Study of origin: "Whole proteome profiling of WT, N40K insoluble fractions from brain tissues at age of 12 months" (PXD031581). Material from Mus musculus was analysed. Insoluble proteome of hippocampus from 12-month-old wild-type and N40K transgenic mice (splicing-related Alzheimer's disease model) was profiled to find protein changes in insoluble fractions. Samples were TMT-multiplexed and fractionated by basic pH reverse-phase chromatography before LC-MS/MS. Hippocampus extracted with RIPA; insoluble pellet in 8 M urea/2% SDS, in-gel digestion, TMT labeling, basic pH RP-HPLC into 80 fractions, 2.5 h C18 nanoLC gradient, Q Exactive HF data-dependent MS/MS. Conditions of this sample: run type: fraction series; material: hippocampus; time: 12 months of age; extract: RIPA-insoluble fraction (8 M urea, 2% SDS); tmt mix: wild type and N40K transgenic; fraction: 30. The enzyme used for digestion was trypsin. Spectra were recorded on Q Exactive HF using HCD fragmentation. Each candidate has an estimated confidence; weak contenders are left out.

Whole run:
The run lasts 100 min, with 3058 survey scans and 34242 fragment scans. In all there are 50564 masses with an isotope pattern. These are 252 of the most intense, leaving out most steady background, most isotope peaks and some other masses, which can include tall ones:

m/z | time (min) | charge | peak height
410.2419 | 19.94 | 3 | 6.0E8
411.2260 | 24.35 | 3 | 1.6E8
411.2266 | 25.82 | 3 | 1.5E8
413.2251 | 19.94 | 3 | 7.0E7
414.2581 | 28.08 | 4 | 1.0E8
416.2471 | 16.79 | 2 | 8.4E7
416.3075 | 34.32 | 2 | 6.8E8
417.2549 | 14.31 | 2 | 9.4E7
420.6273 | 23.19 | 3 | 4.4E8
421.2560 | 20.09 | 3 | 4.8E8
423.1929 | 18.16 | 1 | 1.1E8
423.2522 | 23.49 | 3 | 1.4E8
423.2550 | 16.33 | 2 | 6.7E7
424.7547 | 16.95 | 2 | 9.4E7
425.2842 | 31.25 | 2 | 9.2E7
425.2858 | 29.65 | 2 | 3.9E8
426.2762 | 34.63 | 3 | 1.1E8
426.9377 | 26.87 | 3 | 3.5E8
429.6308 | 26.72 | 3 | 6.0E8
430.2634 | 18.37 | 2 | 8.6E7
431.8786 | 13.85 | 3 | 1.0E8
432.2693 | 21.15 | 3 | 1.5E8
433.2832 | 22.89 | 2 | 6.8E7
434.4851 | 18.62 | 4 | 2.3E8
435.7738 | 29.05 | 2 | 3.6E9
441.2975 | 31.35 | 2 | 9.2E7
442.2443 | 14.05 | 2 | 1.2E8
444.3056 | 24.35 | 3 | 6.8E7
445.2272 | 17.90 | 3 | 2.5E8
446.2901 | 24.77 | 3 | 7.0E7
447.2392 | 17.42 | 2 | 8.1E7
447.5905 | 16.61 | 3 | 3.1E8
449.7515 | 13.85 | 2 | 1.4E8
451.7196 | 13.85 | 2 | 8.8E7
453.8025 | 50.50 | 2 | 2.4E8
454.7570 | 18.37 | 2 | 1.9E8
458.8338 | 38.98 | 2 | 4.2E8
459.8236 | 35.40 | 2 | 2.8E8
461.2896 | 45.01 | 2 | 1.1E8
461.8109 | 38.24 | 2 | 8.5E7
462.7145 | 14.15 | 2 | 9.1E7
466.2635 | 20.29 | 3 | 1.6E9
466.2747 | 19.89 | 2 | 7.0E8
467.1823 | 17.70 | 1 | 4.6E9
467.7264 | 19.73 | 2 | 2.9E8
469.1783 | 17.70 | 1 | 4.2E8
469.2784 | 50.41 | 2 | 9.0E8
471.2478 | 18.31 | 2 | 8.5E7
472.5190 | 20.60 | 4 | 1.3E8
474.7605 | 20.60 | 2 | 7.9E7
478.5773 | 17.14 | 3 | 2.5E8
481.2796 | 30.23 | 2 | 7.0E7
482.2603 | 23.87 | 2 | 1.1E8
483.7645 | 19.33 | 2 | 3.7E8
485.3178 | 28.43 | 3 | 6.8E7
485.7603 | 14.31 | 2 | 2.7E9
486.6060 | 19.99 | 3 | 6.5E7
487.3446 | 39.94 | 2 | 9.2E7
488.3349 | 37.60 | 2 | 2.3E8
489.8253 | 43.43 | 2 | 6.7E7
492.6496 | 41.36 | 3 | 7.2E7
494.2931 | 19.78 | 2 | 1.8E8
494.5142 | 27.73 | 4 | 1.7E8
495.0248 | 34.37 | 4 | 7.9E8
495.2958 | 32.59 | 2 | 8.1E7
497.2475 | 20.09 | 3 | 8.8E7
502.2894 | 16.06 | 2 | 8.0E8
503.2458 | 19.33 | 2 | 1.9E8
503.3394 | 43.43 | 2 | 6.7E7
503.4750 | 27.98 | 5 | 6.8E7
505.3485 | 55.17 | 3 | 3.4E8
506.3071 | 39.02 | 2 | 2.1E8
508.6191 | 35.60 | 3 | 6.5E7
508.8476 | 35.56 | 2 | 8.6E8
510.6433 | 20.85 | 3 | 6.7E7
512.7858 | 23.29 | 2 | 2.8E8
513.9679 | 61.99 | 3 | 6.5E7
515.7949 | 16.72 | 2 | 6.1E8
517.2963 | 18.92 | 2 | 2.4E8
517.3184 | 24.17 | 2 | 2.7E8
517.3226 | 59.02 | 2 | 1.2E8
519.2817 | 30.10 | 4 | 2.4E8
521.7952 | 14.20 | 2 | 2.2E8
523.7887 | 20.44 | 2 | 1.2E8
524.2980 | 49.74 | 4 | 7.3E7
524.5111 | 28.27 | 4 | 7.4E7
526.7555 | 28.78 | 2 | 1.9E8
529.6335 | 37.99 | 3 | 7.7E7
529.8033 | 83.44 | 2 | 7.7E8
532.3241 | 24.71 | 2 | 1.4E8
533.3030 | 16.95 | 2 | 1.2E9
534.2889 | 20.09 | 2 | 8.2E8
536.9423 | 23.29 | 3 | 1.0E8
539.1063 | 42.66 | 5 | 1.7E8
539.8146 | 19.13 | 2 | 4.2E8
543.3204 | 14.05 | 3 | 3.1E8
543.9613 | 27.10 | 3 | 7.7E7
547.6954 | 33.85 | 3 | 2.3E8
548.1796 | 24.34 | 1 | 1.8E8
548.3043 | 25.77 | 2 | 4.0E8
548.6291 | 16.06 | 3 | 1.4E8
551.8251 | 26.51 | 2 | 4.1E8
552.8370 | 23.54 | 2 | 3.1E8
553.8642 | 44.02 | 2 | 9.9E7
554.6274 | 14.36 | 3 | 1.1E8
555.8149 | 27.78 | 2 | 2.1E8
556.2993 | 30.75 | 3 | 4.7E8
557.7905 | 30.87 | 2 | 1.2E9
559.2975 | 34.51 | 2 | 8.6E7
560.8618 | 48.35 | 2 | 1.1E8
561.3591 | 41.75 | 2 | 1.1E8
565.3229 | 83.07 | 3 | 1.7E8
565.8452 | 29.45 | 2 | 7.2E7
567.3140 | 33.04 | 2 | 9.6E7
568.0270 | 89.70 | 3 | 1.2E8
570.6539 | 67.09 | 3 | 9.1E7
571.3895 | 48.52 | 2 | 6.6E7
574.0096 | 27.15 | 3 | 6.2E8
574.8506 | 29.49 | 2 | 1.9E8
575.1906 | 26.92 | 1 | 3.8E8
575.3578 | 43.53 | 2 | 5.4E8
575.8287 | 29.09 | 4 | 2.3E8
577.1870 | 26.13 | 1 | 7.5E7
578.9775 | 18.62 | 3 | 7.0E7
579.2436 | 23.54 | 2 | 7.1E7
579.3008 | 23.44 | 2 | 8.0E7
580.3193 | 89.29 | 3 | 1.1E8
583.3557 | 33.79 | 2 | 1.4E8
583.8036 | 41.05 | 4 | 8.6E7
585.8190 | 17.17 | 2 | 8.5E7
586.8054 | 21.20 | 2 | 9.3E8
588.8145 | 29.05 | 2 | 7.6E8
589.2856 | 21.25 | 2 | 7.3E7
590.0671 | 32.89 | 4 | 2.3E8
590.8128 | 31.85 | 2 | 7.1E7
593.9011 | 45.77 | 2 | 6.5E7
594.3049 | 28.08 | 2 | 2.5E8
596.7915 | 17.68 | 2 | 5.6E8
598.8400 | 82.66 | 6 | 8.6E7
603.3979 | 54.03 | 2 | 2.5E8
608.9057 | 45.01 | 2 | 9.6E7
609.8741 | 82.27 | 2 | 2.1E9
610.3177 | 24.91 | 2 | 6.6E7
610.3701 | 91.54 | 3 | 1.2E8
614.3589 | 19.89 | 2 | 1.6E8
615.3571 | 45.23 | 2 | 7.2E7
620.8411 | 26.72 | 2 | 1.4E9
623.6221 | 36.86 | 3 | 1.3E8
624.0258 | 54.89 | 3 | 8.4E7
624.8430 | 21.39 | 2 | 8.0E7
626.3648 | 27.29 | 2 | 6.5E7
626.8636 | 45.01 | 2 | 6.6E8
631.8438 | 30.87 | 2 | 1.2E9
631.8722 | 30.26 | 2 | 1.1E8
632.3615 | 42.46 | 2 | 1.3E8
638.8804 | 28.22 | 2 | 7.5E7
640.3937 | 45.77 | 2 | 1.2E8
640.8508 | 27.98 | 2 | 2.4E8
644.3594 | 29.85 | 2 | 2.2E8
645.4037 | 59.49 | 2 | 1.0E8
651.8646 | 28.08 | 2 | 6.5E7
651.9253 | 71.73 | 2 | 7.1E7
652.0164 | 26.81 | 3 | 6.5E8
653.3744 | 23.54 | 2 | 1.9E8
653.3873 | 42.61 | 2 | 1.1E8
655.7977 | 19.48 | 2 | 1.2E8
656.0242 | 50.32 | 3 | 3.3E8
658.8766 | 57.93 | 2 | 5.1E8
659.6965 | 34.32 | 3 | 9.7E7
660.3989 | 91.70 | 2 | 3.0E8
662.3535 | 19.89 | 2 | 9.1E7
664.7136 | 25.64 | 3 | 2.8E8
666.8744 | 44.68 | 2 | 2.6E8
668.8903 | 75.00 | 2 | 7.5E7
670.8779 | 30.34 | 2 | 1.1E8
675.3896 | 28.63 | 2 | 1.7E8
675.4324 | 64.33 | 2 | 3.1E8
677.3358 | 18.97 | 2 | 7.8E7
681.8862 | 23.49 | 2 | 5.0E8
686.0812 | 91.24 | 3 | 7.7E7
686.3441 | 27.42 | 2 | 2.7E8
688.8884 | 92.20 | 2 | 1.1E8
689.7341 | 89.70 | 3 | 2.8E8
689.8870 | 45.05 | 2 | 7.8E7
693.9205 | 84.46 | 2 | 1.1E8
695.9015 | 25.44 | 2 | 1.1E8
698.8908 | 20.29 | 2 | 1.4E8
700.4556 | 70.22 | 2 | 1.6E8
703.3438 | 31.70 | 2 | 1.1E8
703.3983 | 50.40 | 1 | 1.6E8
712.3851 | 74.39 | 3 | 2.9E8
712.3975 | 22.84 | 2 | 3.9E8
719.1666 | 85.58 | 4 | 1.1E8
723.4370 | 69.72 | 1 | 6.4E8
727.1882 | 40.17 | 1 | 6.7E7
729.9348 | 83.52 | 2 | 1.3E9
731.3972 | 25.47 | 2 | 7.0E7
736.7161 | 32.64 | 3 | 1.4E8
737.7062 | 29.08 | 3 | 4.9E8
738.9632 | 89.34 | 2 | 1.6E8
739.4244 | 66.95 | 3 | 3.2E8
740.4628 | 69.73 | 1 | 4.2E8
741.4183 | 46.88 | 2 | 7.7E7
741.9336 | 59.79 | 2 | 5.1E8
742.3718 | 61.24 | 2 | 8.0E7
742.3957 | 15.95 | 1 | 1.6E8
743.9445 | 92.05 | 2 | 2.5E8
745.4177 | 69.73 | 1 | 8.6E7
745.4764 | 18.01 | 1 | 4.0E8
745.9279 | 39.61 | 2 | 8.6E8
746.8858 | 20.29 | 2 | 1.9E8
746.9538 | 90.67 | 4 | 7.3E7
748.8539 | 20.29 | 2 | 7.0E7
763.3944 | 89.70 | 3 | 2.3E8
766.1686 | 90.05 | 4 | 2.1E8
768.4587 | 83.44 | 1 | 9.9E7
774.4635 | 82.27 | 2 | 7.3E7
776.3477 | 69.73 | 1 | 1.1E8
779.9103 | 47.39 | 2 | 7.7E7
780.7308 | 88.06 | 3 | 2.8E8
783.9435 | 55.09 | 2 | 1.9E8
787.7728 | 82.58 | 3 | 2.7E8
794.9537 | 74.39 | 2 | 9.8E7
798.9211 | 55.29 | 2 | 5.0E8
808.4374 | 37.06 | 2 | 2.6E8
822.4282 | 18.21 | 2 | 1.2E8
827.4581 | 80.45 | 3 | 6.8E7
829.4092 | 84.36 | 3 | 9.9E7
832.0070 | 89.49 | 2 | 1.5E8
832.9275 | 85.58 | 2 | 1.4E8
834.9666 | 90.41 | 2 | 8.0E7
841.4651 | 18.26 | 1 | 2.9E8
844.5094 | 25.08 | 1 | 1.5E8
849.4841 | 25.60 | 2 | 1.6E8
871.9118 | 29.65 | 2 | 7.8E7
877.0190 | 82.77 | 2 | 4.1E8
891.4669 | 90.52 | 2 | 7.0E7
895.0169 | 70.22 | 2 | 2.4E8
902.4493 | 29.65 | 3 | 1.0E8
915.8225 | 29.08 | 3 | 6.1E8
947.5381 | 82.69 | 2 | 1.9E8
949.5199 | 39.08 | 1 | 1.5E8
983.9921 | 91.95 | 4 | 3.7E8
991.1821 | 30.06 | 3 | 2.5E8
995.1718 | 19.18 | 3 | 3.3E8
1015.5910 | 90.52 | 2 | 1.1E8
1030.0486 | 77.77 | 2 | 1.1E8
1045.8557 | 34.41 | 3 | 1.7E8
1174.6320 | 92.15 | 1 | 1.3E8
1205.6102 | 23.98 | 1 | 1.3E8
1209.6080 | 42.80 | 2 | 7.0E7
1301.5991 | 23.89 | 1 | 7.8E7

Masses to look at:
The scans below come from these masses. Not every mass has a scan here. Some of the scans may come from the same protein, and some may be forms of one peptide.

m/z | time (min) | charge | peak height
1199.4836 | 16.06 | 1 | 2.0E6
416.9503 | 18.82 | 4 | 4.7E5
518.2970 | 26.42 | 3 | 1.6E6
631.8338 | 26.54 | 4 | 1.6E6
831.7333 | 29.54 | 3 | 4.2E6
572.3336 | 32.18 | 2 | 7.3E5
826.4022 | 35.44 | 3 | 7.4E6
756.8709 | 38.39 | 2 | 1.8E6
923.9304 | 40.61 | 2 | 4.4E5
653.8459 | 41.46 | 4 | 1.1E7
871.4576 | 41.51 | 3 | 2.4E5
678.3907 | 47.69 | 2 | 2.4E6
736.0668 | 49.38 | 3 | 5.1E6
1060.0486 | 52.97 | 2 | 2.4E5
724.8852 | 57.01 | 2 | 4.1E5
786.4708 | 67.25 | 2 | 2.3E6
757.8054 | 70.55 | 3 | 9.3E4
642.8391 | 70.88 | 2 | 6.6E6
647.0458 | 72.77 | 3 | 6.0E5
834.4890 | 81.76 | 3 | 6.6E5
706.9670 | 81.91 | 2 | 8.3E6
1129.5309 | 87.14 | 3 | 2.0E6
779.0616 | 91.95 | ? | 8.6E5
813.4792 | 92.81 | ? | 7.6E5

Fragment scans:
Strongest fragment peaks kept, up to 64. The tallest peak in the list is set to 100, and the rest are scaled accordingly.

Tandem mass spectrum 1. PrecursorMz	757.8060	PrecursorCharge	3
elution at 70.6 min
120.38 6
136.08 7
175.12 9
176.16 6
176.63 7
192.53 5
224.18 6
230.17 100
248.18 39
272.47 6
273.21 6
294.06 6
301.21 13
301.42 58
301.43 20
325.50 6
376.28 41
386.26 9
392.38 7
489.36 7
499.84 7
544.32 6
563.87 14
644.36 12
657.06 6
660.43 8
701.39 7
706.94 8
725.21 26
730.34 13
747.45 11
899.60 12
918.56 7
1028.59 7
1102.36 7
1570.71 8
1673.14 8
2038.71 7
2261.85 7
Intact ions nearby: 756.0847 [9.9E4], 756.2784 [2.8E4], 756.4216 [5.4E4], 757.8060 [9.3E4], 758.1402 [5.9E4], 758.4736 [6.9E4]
Matched peaks: 376.28: y1+ +K[+229.1629] | 489.36: y2+ +I | 660.43: y4+ +GN | 747.45: y5+ +S | 301.21: b1+ +[+229.1629]-A | 899.60: b4+ +LK[+229.1629]Q | 499.84: b5++ +V | 563.87: b6++ +Q | 1028.59: y8-H2O+ | 273.21: a1+ | 230.17: whole tag
Top hit: [+229.1629]-ALK[+229.1629]QVQVEGLSGNIK[+229.1629] (very high, 99%)
Protein: Glutamate receptor 2 (Gria2, P23819)

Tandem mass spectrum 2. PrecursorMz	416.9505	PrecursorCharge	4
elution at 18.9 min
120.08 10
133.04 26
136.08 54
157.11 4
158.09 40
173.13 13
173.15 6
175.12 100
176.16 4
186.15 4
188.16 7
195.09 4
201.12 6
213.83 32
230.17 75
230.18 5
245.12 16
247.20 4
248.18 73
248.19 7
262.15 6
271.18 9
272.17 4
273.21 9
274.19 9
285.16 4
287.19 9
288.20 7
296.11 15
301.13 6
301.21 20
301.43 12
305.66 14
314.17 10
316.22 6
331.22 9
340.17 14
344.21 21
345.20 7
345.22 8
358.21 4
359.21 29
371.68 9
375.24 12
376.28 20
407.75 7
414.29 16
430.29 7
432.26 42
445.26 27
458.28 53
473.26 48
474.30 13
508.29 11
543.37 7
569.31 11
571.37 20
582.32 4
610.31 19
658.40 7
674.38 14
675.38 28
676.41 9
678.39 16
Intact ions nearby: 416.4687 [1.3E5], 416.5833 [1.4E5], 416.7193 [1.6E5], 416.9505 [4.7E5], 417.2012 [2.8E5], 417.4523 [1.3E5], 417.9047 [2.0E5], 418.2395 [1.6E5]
Matched peaks: 175.12: y1+ +R | 288.20: y2+ +I | 375.24: y3+ +S | 432.26: y4+ +G | 569.31: y5+ +H | 285.16: y5++ | 287.19: b1+ +[+229.1629]-G | 344.21: b2+ +G | 473.26: b3+ +E | 610.31: b4+ +H | 305.66: b4++ | 157.11: y1-H2O+ | 158.09: y1-NH3+ | 271.18: y2-NH3+ | 358.21: y3-NH3+ | 316.22: a2+ | 445.26: a3+ | 582.32: a4+ | 133.04: immonium C(cam) | 136.08: immonium Y | 230.17: whole tag
Top hit: [+229.1629]-GGEHC[+57.0215]YYHGSIR (very high, 99%)
Protein: Disintegrin and metalloproteinase domain-containing protein 23 (Adam23, Q9R1V7)

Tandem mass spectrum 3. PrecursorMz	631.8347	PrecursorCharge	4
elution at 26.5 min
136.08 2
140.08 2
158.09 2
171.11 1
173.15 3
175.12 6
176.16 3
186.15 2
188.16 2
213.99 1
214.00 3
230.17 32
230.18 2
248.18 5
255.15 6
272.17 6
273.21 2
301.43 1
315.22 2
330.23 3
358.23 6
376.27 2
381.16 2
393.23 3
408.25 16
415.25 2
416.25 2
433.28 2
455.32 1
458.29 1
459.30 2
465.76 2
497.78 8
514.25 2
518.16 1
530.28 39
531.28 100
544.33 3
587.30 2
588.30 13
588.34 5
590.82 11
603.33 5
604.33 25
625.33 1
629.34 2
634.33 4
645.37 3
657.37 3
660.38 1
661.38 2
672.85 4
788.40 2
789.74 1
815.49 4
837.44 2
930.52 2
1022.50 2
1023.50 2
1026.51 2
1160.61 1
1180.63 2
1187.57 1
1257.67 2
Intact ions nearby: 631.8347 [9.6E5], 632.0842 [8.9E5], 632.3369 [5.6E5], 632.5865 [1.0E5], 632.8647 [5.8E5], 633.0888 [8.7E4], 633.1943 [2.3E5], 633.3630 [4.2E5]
Matched peaks: 175.12: y1+ +R | 272.17: y2+ +P | 315.22: y3++ +K[+229.1629] | 815.49: y5+ +GE | 408.25: y5++ | 930.52: y6+ +D | 465.76: y6++ | 1160.61: y8+ +TE | 1257.67: y9+ +P | 629.34: y9++ | 672.85: y10++ +S | 393.23: b1+ +[+229.1629]-Y | 497.78: b4++ +K[+229.1629]ED | 1180.63: b6+ +AD | 590.82: b6++ | 634.33: b7++ +S | 158.09: y1-NH3+ | 255.15: y2-NH3+ | 625.33: b7-H2O++ | 544.33: internal GEK[+229.1629] | 136.08: immonium Y | 230.17: whole tag
Top hit: [+229.1629]-YK[+229.1629]EDADSPTEDGEK[+229.1629]PR (very high, 99%)
Protein: E3 ubiquitin-protein ligase MGRN1 (Mgrn1, Q9D074)

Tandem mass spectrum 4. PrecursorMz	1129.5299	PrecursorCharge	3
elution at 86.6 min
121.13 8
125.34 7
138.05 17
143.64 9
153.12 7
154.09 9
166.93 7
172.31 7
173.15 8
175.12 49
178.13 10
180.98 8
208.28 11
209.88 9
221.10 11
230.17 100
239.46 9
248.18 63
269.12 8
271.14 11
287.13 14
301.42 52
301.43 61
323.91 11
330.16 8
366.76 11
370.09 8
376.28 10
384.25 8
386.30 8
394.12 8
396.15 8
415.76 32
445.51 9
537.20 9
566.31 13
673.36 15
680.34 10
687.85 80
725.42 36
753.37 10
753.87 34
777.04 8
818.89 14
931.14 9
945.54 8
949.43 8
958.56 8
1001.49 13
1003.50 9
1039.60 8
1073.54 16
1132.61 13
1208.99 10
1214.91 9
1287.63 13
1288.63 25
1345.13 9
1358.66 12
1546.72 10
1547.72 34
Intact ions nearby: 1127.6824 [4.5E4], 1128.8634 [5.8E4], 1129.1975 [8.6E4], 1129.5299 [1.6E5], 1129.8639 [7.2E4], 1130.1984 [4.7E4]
Matched peaks: no ion series assigned
Top hit: none found
Some peaks fit a peptide that may have been co-isolated: [+229.1629]-K[+229.1629]QDDADQDMMMAGMASQAAQEAELNAR, charge 3, m/z 1128.86; its peaks: 175.12: y1+ | 673.36: y6+ | 945.54: b4+ | 1287.63: y12+ | 1358.66: y13+ | 1546.72: y15+

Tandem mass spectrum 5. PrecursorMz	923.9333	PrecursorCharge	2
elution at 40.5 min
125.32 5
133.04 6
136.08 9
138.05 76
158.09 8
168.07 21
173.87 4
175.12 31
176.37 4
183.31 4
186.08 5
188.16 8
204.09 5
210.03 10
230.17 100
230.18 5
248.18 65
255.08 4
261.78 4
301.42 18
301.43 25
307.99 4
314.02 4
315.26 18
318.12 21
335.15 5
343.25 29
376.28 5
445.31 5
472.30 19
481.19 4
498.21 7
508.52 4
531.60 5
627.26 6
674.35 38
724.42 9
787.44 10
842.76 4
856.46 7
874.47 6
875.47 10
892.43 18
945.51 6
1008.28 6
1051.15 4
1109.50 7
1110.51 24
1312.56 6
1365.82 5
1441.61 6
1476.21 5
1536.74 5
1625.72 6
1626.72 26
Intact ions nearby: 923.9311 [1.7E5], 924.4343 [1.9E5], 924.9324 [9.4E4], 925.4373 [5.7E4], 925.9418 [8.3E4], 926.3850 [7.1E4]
Matched peaks: 175.12: y1+ +R | 335.15: y2+ +C[+57.0215] | 498.21: y3+ +Y | 627.26: y4+ +E | 343.25: b1+ +[+229.1629]-L | 472.30: b2+ +E | 674.35: b4+ +SD | 787.44: b5+ +I | 874.47: b6+ +S | 945.51: b7+ +A | 158.09: y1-NH3+ | 318.12: y2-NH3+ | 481.19: y3-NH3+ | 1109.50: y9-CH4SO+ | 856.46: b6-H2O+ | 315.26: a1+ | 133.04: immonium C(cam) | 136.08: immonium Y | 230.17: whole tag
Top hit: [+229.1629]-LESDISAQM[+15.9949]EYC[+57.0215]R (very high, 99%)
Protein: Fibrinogen beta chain (Fgb, Q8K0E8)

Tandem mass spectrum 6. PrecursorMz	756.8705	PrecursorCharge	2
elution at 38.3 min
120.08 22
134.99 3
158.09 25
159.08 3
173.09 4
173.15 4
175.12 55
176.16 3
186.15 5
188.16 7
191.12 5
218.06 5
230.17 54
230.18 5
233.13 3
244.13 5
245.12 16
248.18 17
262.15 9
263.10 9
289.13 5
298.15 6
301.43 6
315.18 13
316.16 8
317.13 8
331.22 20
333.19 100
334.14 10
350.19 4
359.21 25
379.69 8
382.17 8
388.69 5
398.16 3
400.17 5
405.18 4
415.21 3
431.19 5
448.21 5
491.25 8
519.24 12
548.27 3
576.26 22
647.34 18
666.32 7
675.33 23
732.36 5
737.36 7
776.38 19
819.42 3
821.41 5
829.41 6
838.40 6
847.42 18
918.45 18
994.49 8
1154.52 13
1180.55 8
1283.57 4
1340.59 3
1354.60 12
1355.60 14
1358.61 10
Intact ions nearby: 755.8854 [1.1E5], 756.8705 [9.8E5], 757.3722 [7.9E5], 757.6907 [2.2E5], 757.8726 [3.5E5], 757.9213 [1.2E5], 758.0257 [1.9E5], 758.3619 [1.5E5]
Matched peaks: 175.12: y1+ +R | 262.15: y2+ +S | 333.19: y3+ +A | 448.21: y4+ +D | 666.32: y6+ +AF | 737.36: y7+ +A | 838.40: y8+ +T | 994.49: y10+ +GV | 1154.52: y11+ +C[+57.0215] | 359.21: b1+ +[+229.1629]-E | 519.24: b2+ +C[+57.0215] | 576.26: b3+ +G | 675.33: b4+ +V | 776.38: b5+ +T | 847.42: b6+ +A | 918.45: b7+ +A | 1180.55: b9+ +FD | 158.09: y1-NH3+ | 245.12: y2-NH3+ | 315.18: y3-H2O+ | 316.16: y3-NH3+ | 431.19: y4-NH3+ | 829.41: b6-H2O+ | 331.22: a1+ | 491.25: a2+ | 548.27: a3+ | 647.34: a4+ | 819.42: a6+ | 159.08: internal AS | 173.09: internal TA | 218.06: internal C[+57.0215]G | 244.13: internal TAA | 263.10: internal FD | 317.13: internal C[+57.0215]GV | 334.14: internal AFD | 405.18: internal AAFD | 120.08: immonium F | 230.17: whole tag
Top hit: [+229.1629]-EC[+57.0215]GVTAAFDASR (very high, 99%)
Protein: Numb-like protein (Numbl, O08919)

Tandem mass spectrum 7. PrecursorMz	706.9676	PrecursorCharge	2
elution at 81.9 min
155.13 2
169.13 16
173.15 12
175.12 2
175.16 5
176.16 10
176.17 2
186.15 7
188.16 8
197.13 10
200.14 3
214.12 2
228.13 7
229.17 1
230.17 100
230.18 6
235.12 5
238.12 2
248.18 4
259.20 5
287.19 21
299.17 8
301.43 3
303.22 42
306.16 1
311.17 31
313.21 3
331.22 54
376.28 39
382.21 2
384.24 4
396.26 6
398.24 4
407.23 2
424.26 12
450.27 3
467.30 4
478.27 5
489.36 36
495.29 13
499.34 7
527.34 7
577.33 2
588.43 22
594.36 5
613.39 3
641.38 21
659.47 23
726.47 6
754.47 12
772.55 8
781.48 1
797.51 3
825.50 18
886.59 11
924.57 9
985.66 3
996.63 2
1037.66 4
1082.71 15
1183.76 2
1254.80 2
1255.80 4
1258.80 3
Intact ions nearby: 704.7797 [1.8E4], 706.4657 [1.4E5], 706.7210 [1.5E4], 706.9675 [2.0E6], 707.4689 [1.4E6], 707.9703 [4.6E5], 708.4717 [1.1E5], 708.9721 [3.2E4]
Matched peaks: 376.28: y1+ +K[+229.1629] | 489.36: y2+ +L | 588.43: y3+ +V | 659.47: y4+ +A | 772.55: y5+ +L | 886.59: y6+ +N | 985.66: y7+ +V | 1082.71: y8+ +P | 331.22: b1+ +[+229.1629]-T | 527.34: b3+ +PV | 641.38: b4+ +N | 754.47: b5+ +L | 825.50: b6+ +A | 924.57: b7+ +V | 1037.66: b8+ +L | 303.22: a1+ | 499.34: a3+ | 613.39: a4+ | 726.47: a5+ | 797.51: a6+ | 169.13: internal PV-CO | 197.13: internal PV | 200.14: internal NL-CO | 214.12: internal VN | 228.13: internal NL | 299.17: internal NLA | 311.17: internal PVN | 398.24: internal VNLA | 424.26: internal PVNL | 495.29: internal PVNLA | 594.36: internal PVNLAV | 230.17: whole tag
Top hit: [+229.1629]-TPVNLAVLK[+229.1629] (very high, 99%)
Protein: a variant or close relative of Glutamate receptor 2 (Gria2, P23819)

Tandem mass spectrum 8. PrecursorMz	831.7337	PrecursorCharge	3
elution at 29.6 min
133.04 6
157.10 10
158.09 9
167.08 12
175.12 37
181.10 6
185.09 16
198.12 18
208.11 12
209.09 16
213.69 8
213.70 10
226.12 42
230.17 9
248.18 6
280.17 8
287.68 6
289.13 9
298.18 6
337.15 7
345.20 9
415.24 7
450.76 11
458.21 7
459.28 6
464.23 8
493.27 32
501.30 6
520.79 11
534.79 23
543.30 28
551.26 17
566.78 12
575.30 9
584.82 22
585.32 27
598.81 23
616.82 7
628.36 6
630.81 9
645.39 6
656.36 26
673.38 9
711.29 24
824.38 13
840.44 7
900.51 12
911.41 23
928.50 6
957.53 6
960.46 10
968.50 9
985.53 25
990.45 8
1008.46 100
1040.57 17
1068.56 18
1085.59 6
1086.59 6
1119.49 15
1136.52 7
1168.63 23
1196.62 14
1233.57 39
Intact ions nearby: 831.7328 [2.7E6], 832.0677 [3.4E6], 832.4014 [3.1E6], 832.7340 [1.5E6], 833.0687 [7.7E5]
Matched peaks: 175.12: y1+ +R | 464.23: y4+ +SAM | 551.26: y5+ +S | 711.29: y6+ +C[+57.0215] | 824.38: y7+ +L | 911.41: y8+ +S | 1008.46: y9+ +P | 1136.52: y10+ +Q | 1233.57: y11+ +P | 345.20: b1+ +[+229.1629]-D | 501.30: b2+ +R | 673.38: b4+ +TA | 928.50: b7+ +PSA | 985.53: b8+ +G | 493.27: b8++ | 566.78: b9++ +M[+15.9949] | 630.81: b10++ +Q | 158.09: y1-NH3+ | 289.13: y2-NH3+ | 990.45: y9-H2O+ | 1119.49: y10-NH3+ | 585.32: b3-NH3+ | 656.36: b4-NH3+ | 840.44: b6-NH3+ | 968.50: b8-NH3+ | 1068.56: b9-CH4SO+ | 1196.62: b10-CH4SO+ | 645.39: a4+ | 900.51: a7+ | 957.53: a8+ | 157.10: internal PS-CO | 167.08: internal PS-H2O | 185.09: internal PS | 198.12: internal QP-CO | 226.12: internal QP | 280.17: internal PSL-H2O | 298.18: internal PSL | 458.21: internal PSLC[+57.0215] | 133.04: immonium C(cam) | 230.17: whole tag
Top hit: [+229.1629]-DRTAPSAGM[+15.9949]QPQPSLC[+57.0215]SSAMR (very high, 99%)
Protein: calcium/calmodulin-dependent protein kinase (Camk2g, A0A2I3BQP6)

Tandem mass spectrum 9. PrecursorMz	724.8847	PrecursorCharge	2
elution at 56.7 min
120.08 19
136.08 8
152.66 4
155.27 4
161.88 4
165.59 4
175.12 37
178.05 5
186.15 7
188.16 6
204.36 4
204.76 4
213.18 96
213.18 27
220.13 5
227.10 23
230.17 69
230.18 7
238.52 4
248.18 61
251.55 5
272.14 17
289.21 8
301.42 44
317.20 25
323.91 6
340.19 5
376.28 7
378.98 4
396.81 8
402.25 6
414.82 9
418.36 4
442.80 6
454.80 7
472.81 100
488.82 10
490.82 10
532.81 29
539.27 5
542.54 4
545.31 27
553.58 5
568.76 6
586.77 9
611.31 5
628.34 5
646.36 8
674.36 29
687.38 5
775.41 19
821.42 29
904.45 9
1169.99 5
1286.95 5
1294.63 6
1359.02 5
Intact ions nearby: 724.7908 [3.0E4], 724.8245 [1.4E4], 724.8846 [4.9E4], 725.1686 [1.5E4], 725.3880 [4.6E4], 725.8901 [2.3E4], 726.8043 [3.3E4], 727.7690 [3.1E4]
Matched peaks: 175.12: y1+ +R | 402.25: y3+ +IN | 628.34: y5+ +PE | 775.41: y6+ +F | 904.45: y7+ +E | 317.20: b1+ +[+229.1629]-S | 545.31: b3+ +ID | 674.36: b4+ +E | 821.42: b5+ +F | 272.14: y2-NH3+ | 611.31: y5-NH3+ | 289.21: a1+ | 646.36: a4+ | 340.19: internal PEI | 120.08: immonium F | 230.17: whole tag
Top hit: [+229.1629]-SIDEFPEINR (very high, 99%)
Protein: GATOR1 complex protein DEPDC5 (Depdc5, P61460)

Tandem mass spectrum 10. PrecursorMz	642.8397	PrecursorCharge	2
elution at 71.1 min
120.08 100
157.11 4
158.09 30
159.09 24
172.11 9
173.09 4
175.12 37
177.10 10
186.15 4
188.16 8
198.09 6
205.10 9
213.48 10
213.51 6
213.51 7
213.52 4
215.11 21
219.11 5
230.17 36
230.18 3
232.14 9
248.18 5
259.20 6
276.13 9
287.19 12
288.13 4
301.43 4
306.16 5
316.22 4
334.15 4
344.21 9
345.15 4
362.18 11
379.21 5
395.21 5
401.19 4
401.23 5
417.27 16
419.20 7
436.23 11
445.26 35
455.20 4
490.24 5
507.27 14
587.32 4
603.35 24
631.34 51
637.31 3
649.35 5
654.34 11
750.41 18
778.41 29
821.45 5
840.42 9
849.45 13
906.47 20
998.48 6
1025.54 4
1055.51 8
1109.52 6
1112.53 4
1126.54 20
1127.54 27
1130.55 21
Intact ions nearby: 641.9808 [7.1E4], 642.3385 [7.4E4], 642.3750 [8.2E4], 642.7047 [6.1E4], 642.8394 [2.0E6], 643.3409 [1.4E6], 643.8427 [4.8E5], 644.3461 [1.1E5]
Matched peaks: 175.12: y1+ +R | 232.14: y2+ +G | 379.21: y3+ +F | 436.23: y4+ +G | 507.27: y5+ +A | 654.34: y6+ +F | 840.42: y7+ +W | 998.48: y9+ +GT | 287.19: b1+ +[+229.1629]-G | 344.21: b2+ +G | 445.26: b3+ +T | 631.34: b4+ +W | 778.41: b5+ +F | 849.45: b6+ +A | 906.47: b7+ +G | 157.11: y1-H2O+ | 158.09: y1-NH3+ | 215.11: y2-NH3+ | 362.18: y3-NH3+ | 419.20: y4-NH3+ | 490.24: y5-NH3+ | 637.31: y6-NH3+ | 259.20: a1+ | 316.22: a2+ | 417.27: a3+ | 603.35: a4+ | 750.41: a5+ | 821.45: a6+ | 177.10: internal GF-CO | 205.10: internal GF | 219.11: internal FA | 276.13: internal FAG | 288.13: internal TW | 306.16: internal WF-CO | 334.15: internal WF | 345.15: internal GTW | 120.08: immonium F | 159.09: immonium W | 230.17: whole tag
Top hit: [+229.1629]-GGTWFAGFGR (very high, 99%)
Protein: NADH dehydrogenase [ubiquinone] flavoprotein 1, mitochondrial (Ndufv1, Q91YT0)

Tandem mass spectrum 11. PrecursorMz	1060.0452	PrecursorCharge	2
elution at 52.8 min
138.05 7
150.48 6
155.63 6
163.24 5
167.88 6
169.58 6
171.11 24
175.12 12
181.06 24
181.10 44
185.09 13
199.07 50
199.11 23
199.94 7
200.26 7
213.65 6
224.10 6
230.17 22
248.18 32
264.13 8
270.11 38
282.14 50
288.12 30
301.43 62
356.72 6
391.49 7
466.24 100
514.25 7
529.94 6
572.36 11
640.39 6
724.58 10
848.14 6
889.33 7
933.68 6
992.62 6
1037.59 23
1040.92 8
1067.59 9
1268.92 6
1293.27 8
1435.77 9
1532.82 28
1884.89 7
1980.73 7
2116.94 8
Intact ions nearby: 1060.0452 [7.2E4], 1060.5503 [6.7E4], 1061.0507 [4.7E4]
Matched peaks: 175.12: y1+ +R | 466.24: y4+ +GFS | 1037.59: y7+ +K[+229.1629]VD | 1435.77: y11+ | 1532.82: y12+ +P | 288.12: b3+ +[+42.0106]-SSA | 199.07: b2-H2O+ | 270.11: b3-H2O+ | 264.13: internal PPS-H2O | 282.14: internal PPS | 572.36: internal VDK[+229.1629] | 230.17: whole tag
Top hit: [+42.0106]-SSAPTTPPSVDK[+229.1629]VDGFSR (high, 85%)
Protein: Serine/threonine-protein phosphatase 2A 56 kDa regulatory subunit epsilon isoform (Ppp2r5e, Q61151)

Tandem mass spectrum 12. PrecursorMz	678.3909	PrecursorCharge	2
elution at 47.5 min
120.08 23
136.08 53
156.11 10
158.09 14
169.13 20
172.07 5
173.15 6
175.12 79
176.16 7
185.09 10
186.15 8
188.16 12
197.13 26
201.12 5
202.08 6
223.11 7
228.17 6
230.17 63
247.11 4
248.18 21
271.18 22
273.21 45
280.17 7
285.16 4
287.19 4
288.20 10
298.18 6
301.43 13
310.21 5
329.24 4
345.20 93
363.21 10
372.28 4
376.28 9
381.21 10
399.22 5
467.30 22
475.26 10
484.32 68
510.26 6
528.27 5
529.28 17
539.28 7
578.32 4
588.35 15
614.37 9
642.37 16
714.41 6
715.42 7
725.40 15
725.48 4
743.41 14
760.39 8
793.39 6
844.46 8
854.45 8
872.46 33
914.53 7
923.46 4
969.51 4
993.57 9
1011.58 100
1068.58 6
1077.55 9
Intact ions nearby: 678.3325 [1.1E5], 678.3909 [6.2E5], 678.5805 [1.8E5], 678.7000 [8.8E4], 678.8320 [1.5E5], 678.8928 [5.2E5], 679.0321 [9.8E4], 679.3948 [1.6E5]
Matched peaks: 175.12: y1+ +R | 288.20: y2+ +I | 484.32: y4+ +PV | 714.41: y6+ +TE | 914.53: y8+ +SL | 1011.58: y9+ +P | 345.20: b1+ +[+229.1629]-D | 529.28: b3+ +PS | 642.37: b4+ +L | 743.41: b5+ +T | 872.46: b6+ +E | 969.51: b7+ +P | 1068.58: b8+ +V | 158.09: y1-NH3+ | 271.18: y2-NH3+ | 467.30: y4-NH3+ | 993.57: y9-H2O+ | 725.40: b5-H2O+ | 854.45: b6-H2O+ | 614.37: a4+ | 715.42: a5+ | 844.46: a6+ | 169.13: internal PV-CO | 185.09: internal PS | 197.13: internal PV | 201.12: internal SL | 280.17: internal PSL-H2O | 298.18: internal PSL | 310.21: internal PVI | 399.22: internal PSLT | 528.27: internal PSLTE | 230.17: whole tag
Top hit: [+229.1629]-DPSLTEPVIR (very high, 99%)
Protein: Serine/threonine-protein phosphatase 2A 56 kDa regulatory subunit epsilon isoform (Ppp2r5e, Q61151)

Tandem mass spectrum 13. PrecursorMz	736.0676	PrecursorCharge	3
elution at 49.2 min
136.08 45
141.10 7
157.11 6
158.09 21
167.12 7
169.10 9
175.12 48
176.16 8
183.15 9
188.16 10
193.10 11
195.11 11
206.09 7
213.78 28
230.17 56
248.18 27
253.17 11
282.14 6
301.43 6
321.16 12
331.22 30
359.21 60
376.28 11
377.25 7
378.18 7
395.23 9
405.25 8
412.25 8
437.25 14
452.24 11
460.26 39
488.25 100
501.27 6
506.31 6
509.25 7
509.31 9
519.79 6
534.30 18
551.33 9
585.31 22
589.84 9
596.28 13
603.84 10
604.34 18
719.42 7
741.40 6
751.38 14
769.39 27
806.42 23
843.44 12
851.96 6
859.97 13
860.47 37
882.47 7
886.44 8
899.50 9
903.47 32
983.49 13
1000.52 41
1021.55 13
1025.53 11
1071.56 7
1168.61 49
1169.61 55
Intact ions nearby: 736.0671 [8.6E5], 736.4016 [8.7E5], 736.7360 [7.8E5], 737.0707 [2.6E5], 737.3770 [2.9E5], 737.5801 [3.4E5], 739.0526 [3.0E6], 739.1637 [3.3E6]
Matched peaks: 175.12: y1+ +R | 509.25: y5+ | 596.28: y6+ +S | 806.42: y8+ +PI | 903.47: y9+ +P | 452.24: y9++ | 1000.52: y10+ +P | 1071.56: y11+ +A | 1168.61: y12+ +P | 859.97: y17++ | 359.21: b1+ +[+229.1629]-E | 488.25: b2+ +E | 585.31: b3+ +P | 769.39: b5+ +PS | 882.47: b6+ +L | 519.79: b7++ +R | 603.84: b9++ +PA | 157.11: y1-H2O+ | 158.09: y1-NH3+ | 321.16: y2-NH3+ | 378.18: y3-NH3+ | 886.44: y9-NH3+ | 983.49: y10-NH3+ | 751.38: b5-H2O+ | 1021.55: b7-NH3+ | 331.22: a1+ | 460.26: a2+ | 741.40: a5+ | 141.10: internal PA-CO | 167.12: internal PP-CO | 169.10: internal PA | 195.11: internal PP | 282.14: internal PPS | 395.23: internal PPSL | 405.25: internal PPPI | 551.33: internal PPSLR | 136.08: immonium Y | 230.17: whole tag | 1169.61: y12+ iso1
Top hit: [+229.1629]-EEPPSLRPAPPPISGGGYR (very high, 99%)
Protein: Fibrinogen beta chain (Fgb, Q8K0E8)

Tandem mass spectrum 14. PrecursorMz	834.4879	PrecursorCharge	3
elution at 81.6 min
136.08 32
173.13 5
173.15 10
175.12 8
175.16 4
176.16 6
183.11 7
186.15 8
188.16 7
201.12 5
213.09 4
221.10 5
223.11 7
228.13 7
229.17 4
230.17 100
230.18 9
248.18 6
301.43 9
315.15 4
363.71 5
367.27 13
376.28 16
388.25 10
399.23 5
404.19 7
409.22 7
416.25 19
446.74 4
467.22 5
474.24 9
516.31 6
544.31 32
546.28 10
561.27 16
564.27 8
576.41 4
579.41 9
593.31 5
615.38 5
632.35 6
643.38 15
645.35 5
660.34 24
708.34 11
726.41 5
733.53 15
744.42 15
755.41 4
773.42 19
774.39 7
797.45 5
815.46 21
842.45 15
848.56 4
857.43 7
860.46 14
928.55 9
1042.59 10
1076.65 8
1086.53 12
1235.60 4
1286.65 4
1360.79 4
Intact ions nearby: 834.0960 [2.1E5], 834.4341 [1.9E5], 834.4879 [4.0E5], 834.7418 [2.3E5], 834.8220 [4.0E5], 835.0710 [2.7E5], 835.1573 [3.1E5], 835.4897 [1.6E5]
Matched peaks: 376.28: y1+ +K[+229.1629] | 733.53: y2+ +K[+229.1629] | 367.27: y2++ | 848.56: y3+ +D | 1076.65: y5+ +NN | 1360.79: y8+ +GNI | 416.25: b1+ +[+229.1629]-W | 544.31: b2+ +Q | 643.38: b3+ +V | 744.42: b4+ +T | 815.46: b5+ +A | 928.55: b6+ +I | 1042.59: b7+ +N | 726.41: b4-H2O+ | 797.45: b5-H2O+ | 388.25: a1+ | 516.31: a2+ | 615.38: a3+ | 230.17: whole tag
Top hit: [+229.1629]-WQVTAINVGNINNDK[+229.1629]K[+229.1629] (very high, 99%)
Protein: Glutamate receptor 2 (Gria2, P23819)

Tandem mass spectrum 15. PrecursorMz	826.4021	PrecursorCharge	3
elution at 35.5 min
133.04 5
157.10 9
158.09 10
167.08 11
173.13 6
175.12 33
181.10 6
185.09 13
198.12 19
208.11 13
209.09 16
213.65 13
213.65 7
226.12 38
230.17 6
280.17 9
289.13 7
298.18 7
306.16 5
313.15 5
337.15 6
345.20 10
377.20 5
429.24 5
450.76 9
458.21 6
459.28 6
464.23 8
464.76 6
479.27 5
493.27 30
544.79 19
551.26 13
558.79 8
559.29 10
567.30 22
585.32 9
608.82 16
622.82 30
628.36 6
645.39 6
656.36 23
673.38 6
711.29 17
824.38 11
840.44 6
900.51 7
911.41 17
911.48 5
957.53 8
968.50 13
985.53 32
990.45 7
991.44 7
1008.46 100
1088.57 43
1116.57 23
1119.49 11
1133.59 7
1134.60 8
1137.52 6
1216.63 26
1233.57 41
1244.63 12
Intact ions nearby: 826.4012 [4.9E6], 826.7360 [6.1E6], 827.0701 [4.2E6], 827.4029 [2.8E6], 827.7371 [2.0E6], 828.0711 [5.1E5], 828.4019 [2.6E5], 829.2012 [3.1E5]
Compared with scan 8, this peptide measures about 15.99 Da lighter. Recurring here: scan 8's y1+, y4+, y5+, y6+, y7+, y8+, y9+ and y11+. Shifted by that mass, divided by the ion's charge: that scan's b9++ to 558.79, b10++ to 622.82.
Matched peaks: 175.12: y1+ +R | 306.16: y2+ +M | 377.20: y3+ +A | 464.23: y4+ +S | 551.26: y5+ +S | 711.29: y6+ +C[+57.0215] | 824.38: y7+ +L | 911.41: y8+ +S | 1008.46: y9+ +P | 1233.57: y11+ +PQ | 345.20: b1+ +[+229.1629]-D | 673.38: b4+ +RTA | 429.24: b6++ +PS | 464.76: b7++ +A | 985.53: b8+ +G | 493.27: b8++ | 1116.57: b9+ +M | 558.79: b9++ | 1244.63: b10+ +Q | 622.82: b10++ | 158.09: y1-NH3+ | 289.13: y2-NH3+ | 990.45: y9-H2O+ | 991.44: y9-NH3+ | 1119.49: y10-NH3+ | 585.32: b3-NH3+ | 656.36: b4-NH3+ | 840.44: b6-NH3+ | 911.48: b7-NH3+ | 968.50: b8-NH3+ | 645.39: a4+ | 957.53: a8+ | 1088.57: a9+ | 1216.63: a10+ | 157.10: internal PS-CO | 167.08: internal PS-H2O | 185.09: internal PS | 198.12: internal QP-CO | 226.12: internal QP | 280.17: internal PSL-H2O | 298.18: internal PSL | 313.15: internal QPS | 458.21: internal PSLC[+57.0215] | 133.04: immonium C(cam) | 230.17: whole tag | 559.29: b9++ iso1
Top hit: [+229.1629]-DRTAPSAGMQPQPSLC[+57.0215]SSAMR (very high, 99%)
Protein: calcium/calmodulin-dependent protein kinase (Camk2g, A0A2I3BQP6)

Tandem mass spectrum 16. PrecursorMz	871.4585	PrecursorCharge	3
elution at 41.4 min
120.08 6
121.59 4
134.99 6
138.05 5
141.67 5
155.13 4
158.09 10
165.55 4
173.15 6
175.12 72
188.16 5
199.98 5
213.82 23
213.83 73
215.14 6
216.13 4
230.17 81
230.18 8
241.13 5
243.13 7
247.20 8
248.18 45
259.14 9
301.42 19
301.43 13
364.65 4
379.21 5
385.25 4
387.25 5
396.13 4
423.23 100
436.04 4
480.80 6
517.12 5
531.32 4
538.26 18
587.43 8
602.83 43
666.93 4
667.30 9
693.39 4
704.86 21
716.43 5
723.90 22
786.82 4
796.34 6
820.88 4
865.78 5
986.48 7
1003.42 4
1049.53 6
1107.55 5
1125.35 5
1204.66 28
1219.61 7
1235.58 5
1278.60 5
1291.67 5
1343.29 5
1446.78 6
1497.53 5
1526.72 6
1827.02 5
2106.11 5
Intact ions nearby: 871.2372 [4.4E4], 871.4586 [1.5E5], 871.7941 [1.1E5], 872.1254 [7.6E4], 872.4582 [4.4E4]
Matched peaks: 175.12: y1+ +R | 423.23: y3+ +FT | 538.26: y4+ +D | 667.30: y5+ +E | 796.34: y6+ +E | 704.86: y11++ | 587.43: b1+ +[+229.1629]-K[+229.1629] | 387.25: b3++ +GE | 1204.66: b7+ | 602.83: b7++ | 1446.78: b9+ +IE | 723.90: b9++ | 158.09: y1-NH3+ | 259.14: y2-NH3+ | 1278.60: y10-NH3+ | 865.78: parent-NH3+++ | 215.14: internal IT | 243.13: internal IE | 120.08: immonium F | 230.17: whole tag
Top hit: [+229.1629]-K[+229.1629]GESQTDIEITREEDFTR (very high, 99%)
Protein: T-complex protein 1 subunit gamma (Cct3, P80318)

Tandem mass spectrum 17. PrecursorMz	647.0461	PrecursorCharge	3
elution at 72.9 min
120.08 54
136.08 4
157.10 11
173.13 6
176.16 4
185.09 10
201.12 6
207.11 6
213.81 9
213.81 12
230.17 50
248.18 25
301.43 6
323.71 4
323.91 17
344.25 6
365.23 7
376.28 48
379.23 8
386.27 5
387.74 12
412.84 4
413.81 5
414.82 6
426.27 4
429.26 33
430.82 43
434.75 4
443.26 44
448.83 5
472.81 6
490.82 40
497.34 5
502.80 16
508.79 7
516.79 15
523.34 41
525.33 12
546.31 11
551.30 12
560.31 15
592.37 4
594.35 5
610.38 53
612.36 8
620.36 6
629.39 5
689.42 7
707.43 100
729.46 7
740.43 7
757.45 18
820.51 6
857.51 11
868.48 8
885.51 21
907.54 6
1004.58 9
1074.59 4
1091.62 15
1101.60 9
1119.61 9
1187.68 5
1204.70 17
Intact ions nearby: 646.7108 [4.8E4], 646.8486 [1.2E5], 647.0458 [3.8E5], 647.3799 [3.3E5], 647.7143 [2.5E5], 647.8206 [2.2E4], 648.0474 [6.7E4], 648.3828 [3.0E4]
Matched peaks: 376.28: y1+ +K[+229.1629] | 523.34: y2+ +F | 610.38: y3+ +S | 707.43: y4+ +P | 820.51: y5+ +L | 907.54: y6+ +S | 386.27: b1+ +[+229.1629]-R | 629.39: b4+ +GVS | 757.45: b5+ +Q | 379.23: b5++ | 885.51: b6+ +Q | 443.26: b6++ | 516.79: b7++ +F | 1119.61: b8+ +S | 560.31: b8++ | 592.37: y3-H2O+ | 689.42: y4-H2O+ | 426.27: b2-NH3+ | 525.33: b3-NH3+ | 612.36: b4-NH3+ | 740.43: b5-NH3+ | 868.48: b6-NH3+ | 434.75: b6-NH3++ | 1101.60: b8-H2O+ | 551.30: b8-H2O++ | 729.46: a5+ | 857.51: a6+ | 1091.62: a8+ | 157.10: internal GV | 173.13: internal SL-CO | 185.09: internal PS | 201.12: internal SL | 120.08: immonium F | 230.17: whole tag
Top hit: [+229.1629]-RGVSQQFSLPSFK[+229.1629] (very high, 99%)
Protein: E3 ubiquitin-protein ligase MGRN1 (Mgrn1, Q9D074)

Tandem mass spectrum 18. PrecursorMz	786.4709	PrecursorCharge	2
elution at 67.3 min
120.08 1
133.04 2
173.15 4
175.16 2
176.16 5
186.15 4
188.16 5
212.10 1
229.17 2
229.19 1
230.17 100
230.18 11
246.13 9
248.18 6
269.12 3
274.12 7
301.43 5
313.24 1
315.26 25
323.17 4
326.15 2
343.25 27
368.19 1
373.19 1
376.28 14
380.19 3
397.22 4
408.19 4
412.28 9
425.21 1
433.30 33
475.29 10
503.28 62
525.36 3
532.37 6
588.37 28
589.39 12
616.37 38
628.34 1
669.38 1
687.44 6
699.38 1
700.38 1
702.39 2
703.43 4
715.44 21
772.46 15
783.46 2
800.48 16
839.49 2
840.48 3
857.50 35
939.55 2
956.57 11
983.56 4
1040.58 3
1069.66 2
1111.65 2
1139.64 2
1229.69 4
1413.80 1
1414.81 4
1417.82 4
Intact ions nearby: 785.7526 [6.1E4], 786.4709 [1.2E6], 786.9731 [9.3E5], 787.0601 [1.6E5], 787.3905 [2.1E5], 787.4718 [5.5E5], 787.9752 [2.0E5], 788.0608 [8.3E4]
Matched peaks: 376.28: y1+ +K[+229.1629] | 433.30: y2+ +G | 532.37: y3+ +V | 589.39: y4+ +G | 703.43: y5+ +N | 800.48: y6+ +P | 857.50: y7+ +G | 956.57: y8+ +V | 1069.66: y9+ +I | 1229.69: y10+ +C[+57.0215] | 343.25: b1+ +[+229.1629]-I | 503.28: b2+ +C[+57.0215] | 616.37: b3+ +I | 715.44: b4+ +V | 772.46: b5+ +G | 983.56: b7+ +PN | 1040.58: b8+ +G | 1139.64: b9+ +V | 783.46: y6-NH3+ | 840.48: y7-NH3+ | 939.55: y8-NH3+ | 315.26: a1+ | 475.29: a2+ | 588.37: a3+ | 687.44: a4+ | 1111.65: a9+ | 212.10: internal PN | 246.13: internal C[+57.0215]I-CO | 269.12: internal GPN | 274.12: internal C[+57.0215]I | 326.15: internal GPNG | 368.19: internal VGPN | 373.19: internal C[+57.0215]IV | 425.21: internal PNGVG | 133.04: immonium C(cam) | 230.17: whole tag
Top hit: [+229.1629]-IC[+57.0215]IVGPNGVGK[+229.1629] (very high, 99%)
Protein: ATP-binding cassette sub-family F member 1 (Abcf1, Q6P542)

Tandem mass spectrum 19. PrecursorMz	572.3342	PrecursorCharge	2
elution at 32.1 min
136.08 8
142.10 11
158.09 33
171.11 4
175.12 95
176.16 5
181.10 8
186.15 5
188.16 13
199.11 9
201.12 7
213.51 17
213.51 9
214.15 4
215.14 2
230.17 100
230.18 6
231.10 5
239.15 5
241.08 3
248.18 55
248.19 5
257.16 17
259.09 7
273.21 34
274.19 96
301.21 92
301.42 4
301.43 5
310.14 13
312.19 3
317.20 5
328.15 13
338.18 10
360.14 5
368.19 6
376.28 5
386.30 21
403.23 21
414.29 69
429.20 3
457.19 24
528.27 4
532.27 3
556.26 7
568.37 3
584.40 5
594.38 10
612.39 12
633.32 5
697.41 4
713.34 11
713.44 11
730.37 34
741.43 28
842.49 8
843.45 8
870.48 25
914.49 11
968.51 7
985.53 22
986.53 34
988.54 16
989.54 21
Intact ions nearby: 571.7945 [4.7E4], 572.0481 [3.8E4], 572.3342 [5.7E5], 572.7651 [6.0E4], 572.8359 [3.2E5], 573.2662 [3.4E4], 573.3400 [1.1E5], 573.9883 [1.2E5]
Matched peaks: 175.12: y1+ +R | 274.19: y2+ +V | 403.23: y3+ +E | 532.27: y4+ +E | 633.32: y5+ +T | 730.37: y6+ +P | 843.45: y7+ +L | 301.21: b1+ +[+229.1629]-A | 414.29: b2+ +L | 612.39: b4+ +PT | 741.43: b5+ +E | 870.48: b6+ +E | 158.09: y1-NH3+ | 257.16: y2-NH3+ | 713.34: y6-NH3+ | 594.38: b4-H2O+ | 273.21: a1+ | 386.30: a2+ | 584.40: a4+ | 713.44: a5+ | 842.49: a6+ | 171.11: internal PT-CO | 181.10: internal PT-H2O | 199.11: internal PT | 231.10: internal TE | 241.08: internal EE-H2O | 259.09: internal EE | 310.14: internal PTE-H2O | 312.19: internal LPT | 328.15: internal PTE | 360.14: internal TEE | 457.19: internal PTEE | 556.26: internal PTEEV | 230.17: whole tag
Top hit: [+229.1629]-ALPTEEVR (very high, 99%)
Protein: GATOR1 complex protein DEPDC5 (Depdc5, P61460)

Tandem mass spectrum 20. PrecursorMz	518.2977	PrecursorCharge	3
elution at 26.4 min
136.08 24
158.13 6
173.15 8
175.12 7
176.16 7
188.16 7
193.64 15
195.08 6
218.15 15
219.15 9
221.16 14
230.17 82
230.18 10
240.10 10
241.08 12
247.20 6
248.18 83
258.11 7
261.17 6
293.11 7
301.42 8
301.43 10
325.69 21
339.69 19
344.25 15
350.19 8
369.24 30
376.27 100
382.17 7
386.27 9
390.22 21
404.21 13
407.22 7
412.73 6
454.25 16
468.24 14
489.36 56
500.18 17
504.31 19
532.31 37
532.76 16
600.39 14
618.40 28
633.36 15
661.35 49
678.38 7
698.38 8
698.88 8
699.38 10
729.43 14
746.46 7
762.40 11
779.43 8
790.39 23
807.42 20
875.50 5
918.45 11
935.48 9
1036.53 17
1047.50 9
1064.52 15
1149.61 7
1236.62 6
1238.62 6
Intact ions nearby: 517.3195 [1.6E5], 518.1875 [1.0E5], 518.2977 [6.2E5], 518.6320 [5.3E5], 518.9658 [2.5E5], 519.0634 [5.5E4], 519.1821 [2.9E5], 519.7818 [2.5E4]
Matched peaks: 376.27: y1+ +K[+229.1629] | 489.36: y2+ +L | 618.40: y3+ +E | 746.46: y4+ +Q | 875.50: y5+ +E | 386.27: b1+ +[+229.1629]-R | 193.64: b1++ | 678.38: b3+ +YE | 339.69: b3++ | 807.42: b4+ +E | 404.21: b4++ | 935.48: b5+ +Q | 468.24: b5++ | 1064.52: b6+ +E | 532.76: b6++ | 600.39: y3-H2O+ | 729.43: y4-NH3+ | 532.31: b2-NH3+ | 661.35: b3-NH3+ | 790.39: b4-NH3+ | 918.45: b5-NH3+ | 1047.50: b6-NH3+ | 779.43: a4+ | 1036.53: a6+ | 240.10: internal EQ-H2O | 258.11: internal EQ | 293.11: internal YE | 136.08: immonium Y | 230.17: whole tag
Top hit: [+229.1629]-RYEEQELK[+229.1629] (very high, 99%)
Protein: Zinc finger CCCH domain-containing protein 13 (Zc3h13, E9Q784)

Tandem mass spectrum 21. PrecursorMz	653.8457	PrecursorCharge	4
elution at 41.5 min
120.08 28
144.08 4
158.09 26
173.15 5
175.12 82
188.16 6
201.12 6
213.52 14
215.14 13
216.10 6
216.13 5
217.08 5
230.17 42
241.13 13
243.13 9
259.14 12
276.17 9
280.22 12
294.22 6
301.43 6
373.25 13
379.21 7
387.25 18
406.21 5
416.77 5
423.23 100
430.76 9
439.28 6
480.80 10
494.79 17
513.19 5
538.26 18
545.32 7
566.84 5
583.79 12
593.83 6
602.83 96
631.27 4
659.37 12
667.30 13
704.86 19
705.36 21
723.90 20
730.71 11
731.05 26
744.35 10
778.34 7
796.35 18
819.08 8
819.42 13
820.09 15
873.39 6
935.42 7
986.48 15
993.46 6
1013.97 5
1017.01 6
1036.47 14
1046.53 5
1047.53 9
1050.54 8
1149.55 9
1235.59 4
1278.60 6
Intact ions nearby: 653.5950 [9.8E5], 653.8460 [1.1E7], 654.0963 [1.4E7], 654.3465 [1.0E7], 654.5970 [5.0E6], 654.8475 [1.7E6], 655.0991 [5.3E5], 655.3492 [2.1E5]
Same neutral mass as scan 16, at another charge and at about the same time. The peaks in common include that scan's b7++, b9++, y1+, y3+, y4+, y5+, y6+ and y11++.
Matched peaks: 175.12: y1+ +R | 276.17: y2+ +T | 423.23: y3+ +F | 538.26: y4+ +D | 667.30: y5+ +E | 796.35: y6+ +E | 583.79: y9++ +ITR | 704.86: y11++ +IE | 294.22: b1++ +[+229.1629]-K[+229.1629] | 387.25: b3++ +GE | 430.76: b4++ +S | 494.79: b5++ +Q | 545.32: b6++ +T | 602.83: b7++ +D | 659.37: b8++ +I | 723.90: b9++ +E | 730.71: b15+++ | 158.09: y1-NH3+ | 259.14: y2-NH3+ | 406.21: y3-NH3+ | 778.34: y6-H2O+ | 935.42: y7-NH3+ | 1036.47: y8-NH3+ | 1149.55: y9-NH3+ | 1278.60: y10-NH3+ | 593.83: b7-H2O++ | 215.14: internal IT | 216.10: internal SQ | 217.08: internal ES | 243.13: internal IE | 120.08: immonium F | 230.17: whole tag | 705.36: y11++ iso1 | 731.05: b15+++ iso1
Top hit: [+229.1629]-K[+229.1629]GESQTDIEITREEDFTR (very high, 99%)
Protein: T-complex protein 1 subunit gamma (Cct3, P80318)

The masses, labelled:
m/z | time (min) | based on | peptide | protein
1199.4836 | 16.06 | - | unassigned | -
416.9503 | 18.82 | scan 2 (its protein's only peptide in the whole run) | [+229.1629]-GGEHC[+57.0215]YYHGSIR | Adam23 (rests on one peptide)
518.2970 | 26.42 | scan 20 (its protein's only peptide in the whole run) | [+229.1629]-RYEEQELK[+229.1629] | Zc3h13 (rests on one peptide)
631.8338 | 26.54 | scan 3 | [+229.1629]-YK[+229.1629]EDADSPTEDGEK[+229.1629]PR | Mgrn1
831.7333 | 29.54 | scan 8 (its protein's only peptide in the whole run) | [+229.1629]-DRTAPSAGM[+15.9949]QPQPSLC[+57.0215]SSAMR | Camk2g (rests on one peptide)
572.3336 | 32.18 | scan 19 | [+229.1629]-ALPTEEVR | Depdc5
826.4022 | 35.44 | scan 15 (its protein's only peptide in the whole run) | [+229.1629]-DRTAPSAGMQPQPSLC[+57.0215]SSAMR | Camk2g (rests on one peptide)
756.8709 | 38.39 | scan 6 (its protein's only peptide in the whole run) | [+229.1629]-EC[+57.0215]GVTAAFDASR | Numbl (rests on one peptide)
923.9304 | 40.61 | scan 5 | [+229.1629]-LESDISAQM[+15.9949]EYC[+57.0215]R | Fgb
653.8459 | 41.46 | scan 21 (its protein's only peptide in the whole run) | [+229.1629]-K[+229.1629]GESQTDIEITREEDFTR | Cct3 (rests on one peptide)
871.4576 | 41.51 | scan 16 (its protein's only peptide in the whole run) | [+229.1629]-K[+229.1629]GESQTDIEITREEDFTR | Cct3 (rests on one peptide)
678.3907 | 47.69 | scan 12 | [+229.1629]-DPSLTEPVIR | Ppp2r5e
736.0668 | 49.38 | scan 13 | [+229.1629]-EEPPSLRPAPPPISGGGYR | Fgb
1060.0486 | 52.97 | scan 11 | [+42.0106]-SSAPTTPPSVDK[+229.1629]VDGFSR | Ppp2r5e
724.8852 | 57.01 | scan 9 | [+229.1629]-SIDEFPEINR | Depdc5
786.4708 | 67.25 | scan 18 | [+229.1629]-IC[+57.0215]IVGPNGVGK[+229.1629] | Abcf1
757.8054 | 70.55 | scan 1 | [+229.1629]-ALK[+229.1629]QVQVEGLSGNIK[+229.1629] | Gria2
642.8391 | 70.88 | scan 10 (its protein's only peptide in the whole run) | [+229.1629]-GGTWFAGFGR | Ndufv1 (rests on one peptide)
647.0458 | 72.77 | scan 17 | [+229.1629]-RGVSQQFSLPSFK[+229.1629] | Mgrn1
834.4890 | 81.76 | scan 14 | [+229.1629]-WQVTAINVGNINNDK[+229.1629]K[+229.1629] | Gria2
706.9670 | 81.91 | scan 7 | [+229.1629]-TPVNLAVLK[+229.1629] | a variant or close relative of Gria2
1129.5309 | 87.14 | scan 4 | unassigned | -
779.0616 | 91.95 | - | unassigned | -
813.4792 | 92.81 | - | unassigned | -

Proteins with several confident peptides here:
- Scans 1, 7 and 14: 3 peptides of Glutamate receptor 2 (Gria2, P23819) or of its close relatives.
- Scans 3 and 17: 2 peptides of E3 ubiquitin-protein ligase MGRN1 (Mgrn1, Q9D074). These scans cover residues 100-115 and 165-177 of its 532 residues.
- Scans 5 and 13: 2 peptides of Fibrinogen beta chain (Fgb, Q8K0E8). These scans cover residues 44-62 and 202-214 of its 481 residues.
- Scans 9 and 19: 2 peptides of GATOR1 complex protein DEPDC5 (Depdc5, P61460). These scans cover residues 230-239 and 510-517 of its 1591 residues.
- Scans 11 and 12: 2 peptides of Serine/threonine-protein phosphatase 2A 56 kDa regulatory subunit epsilon isoform (Ppp2r5e, Q61151). These scans cover residues 2-19 and 295-304 of its 467 residues.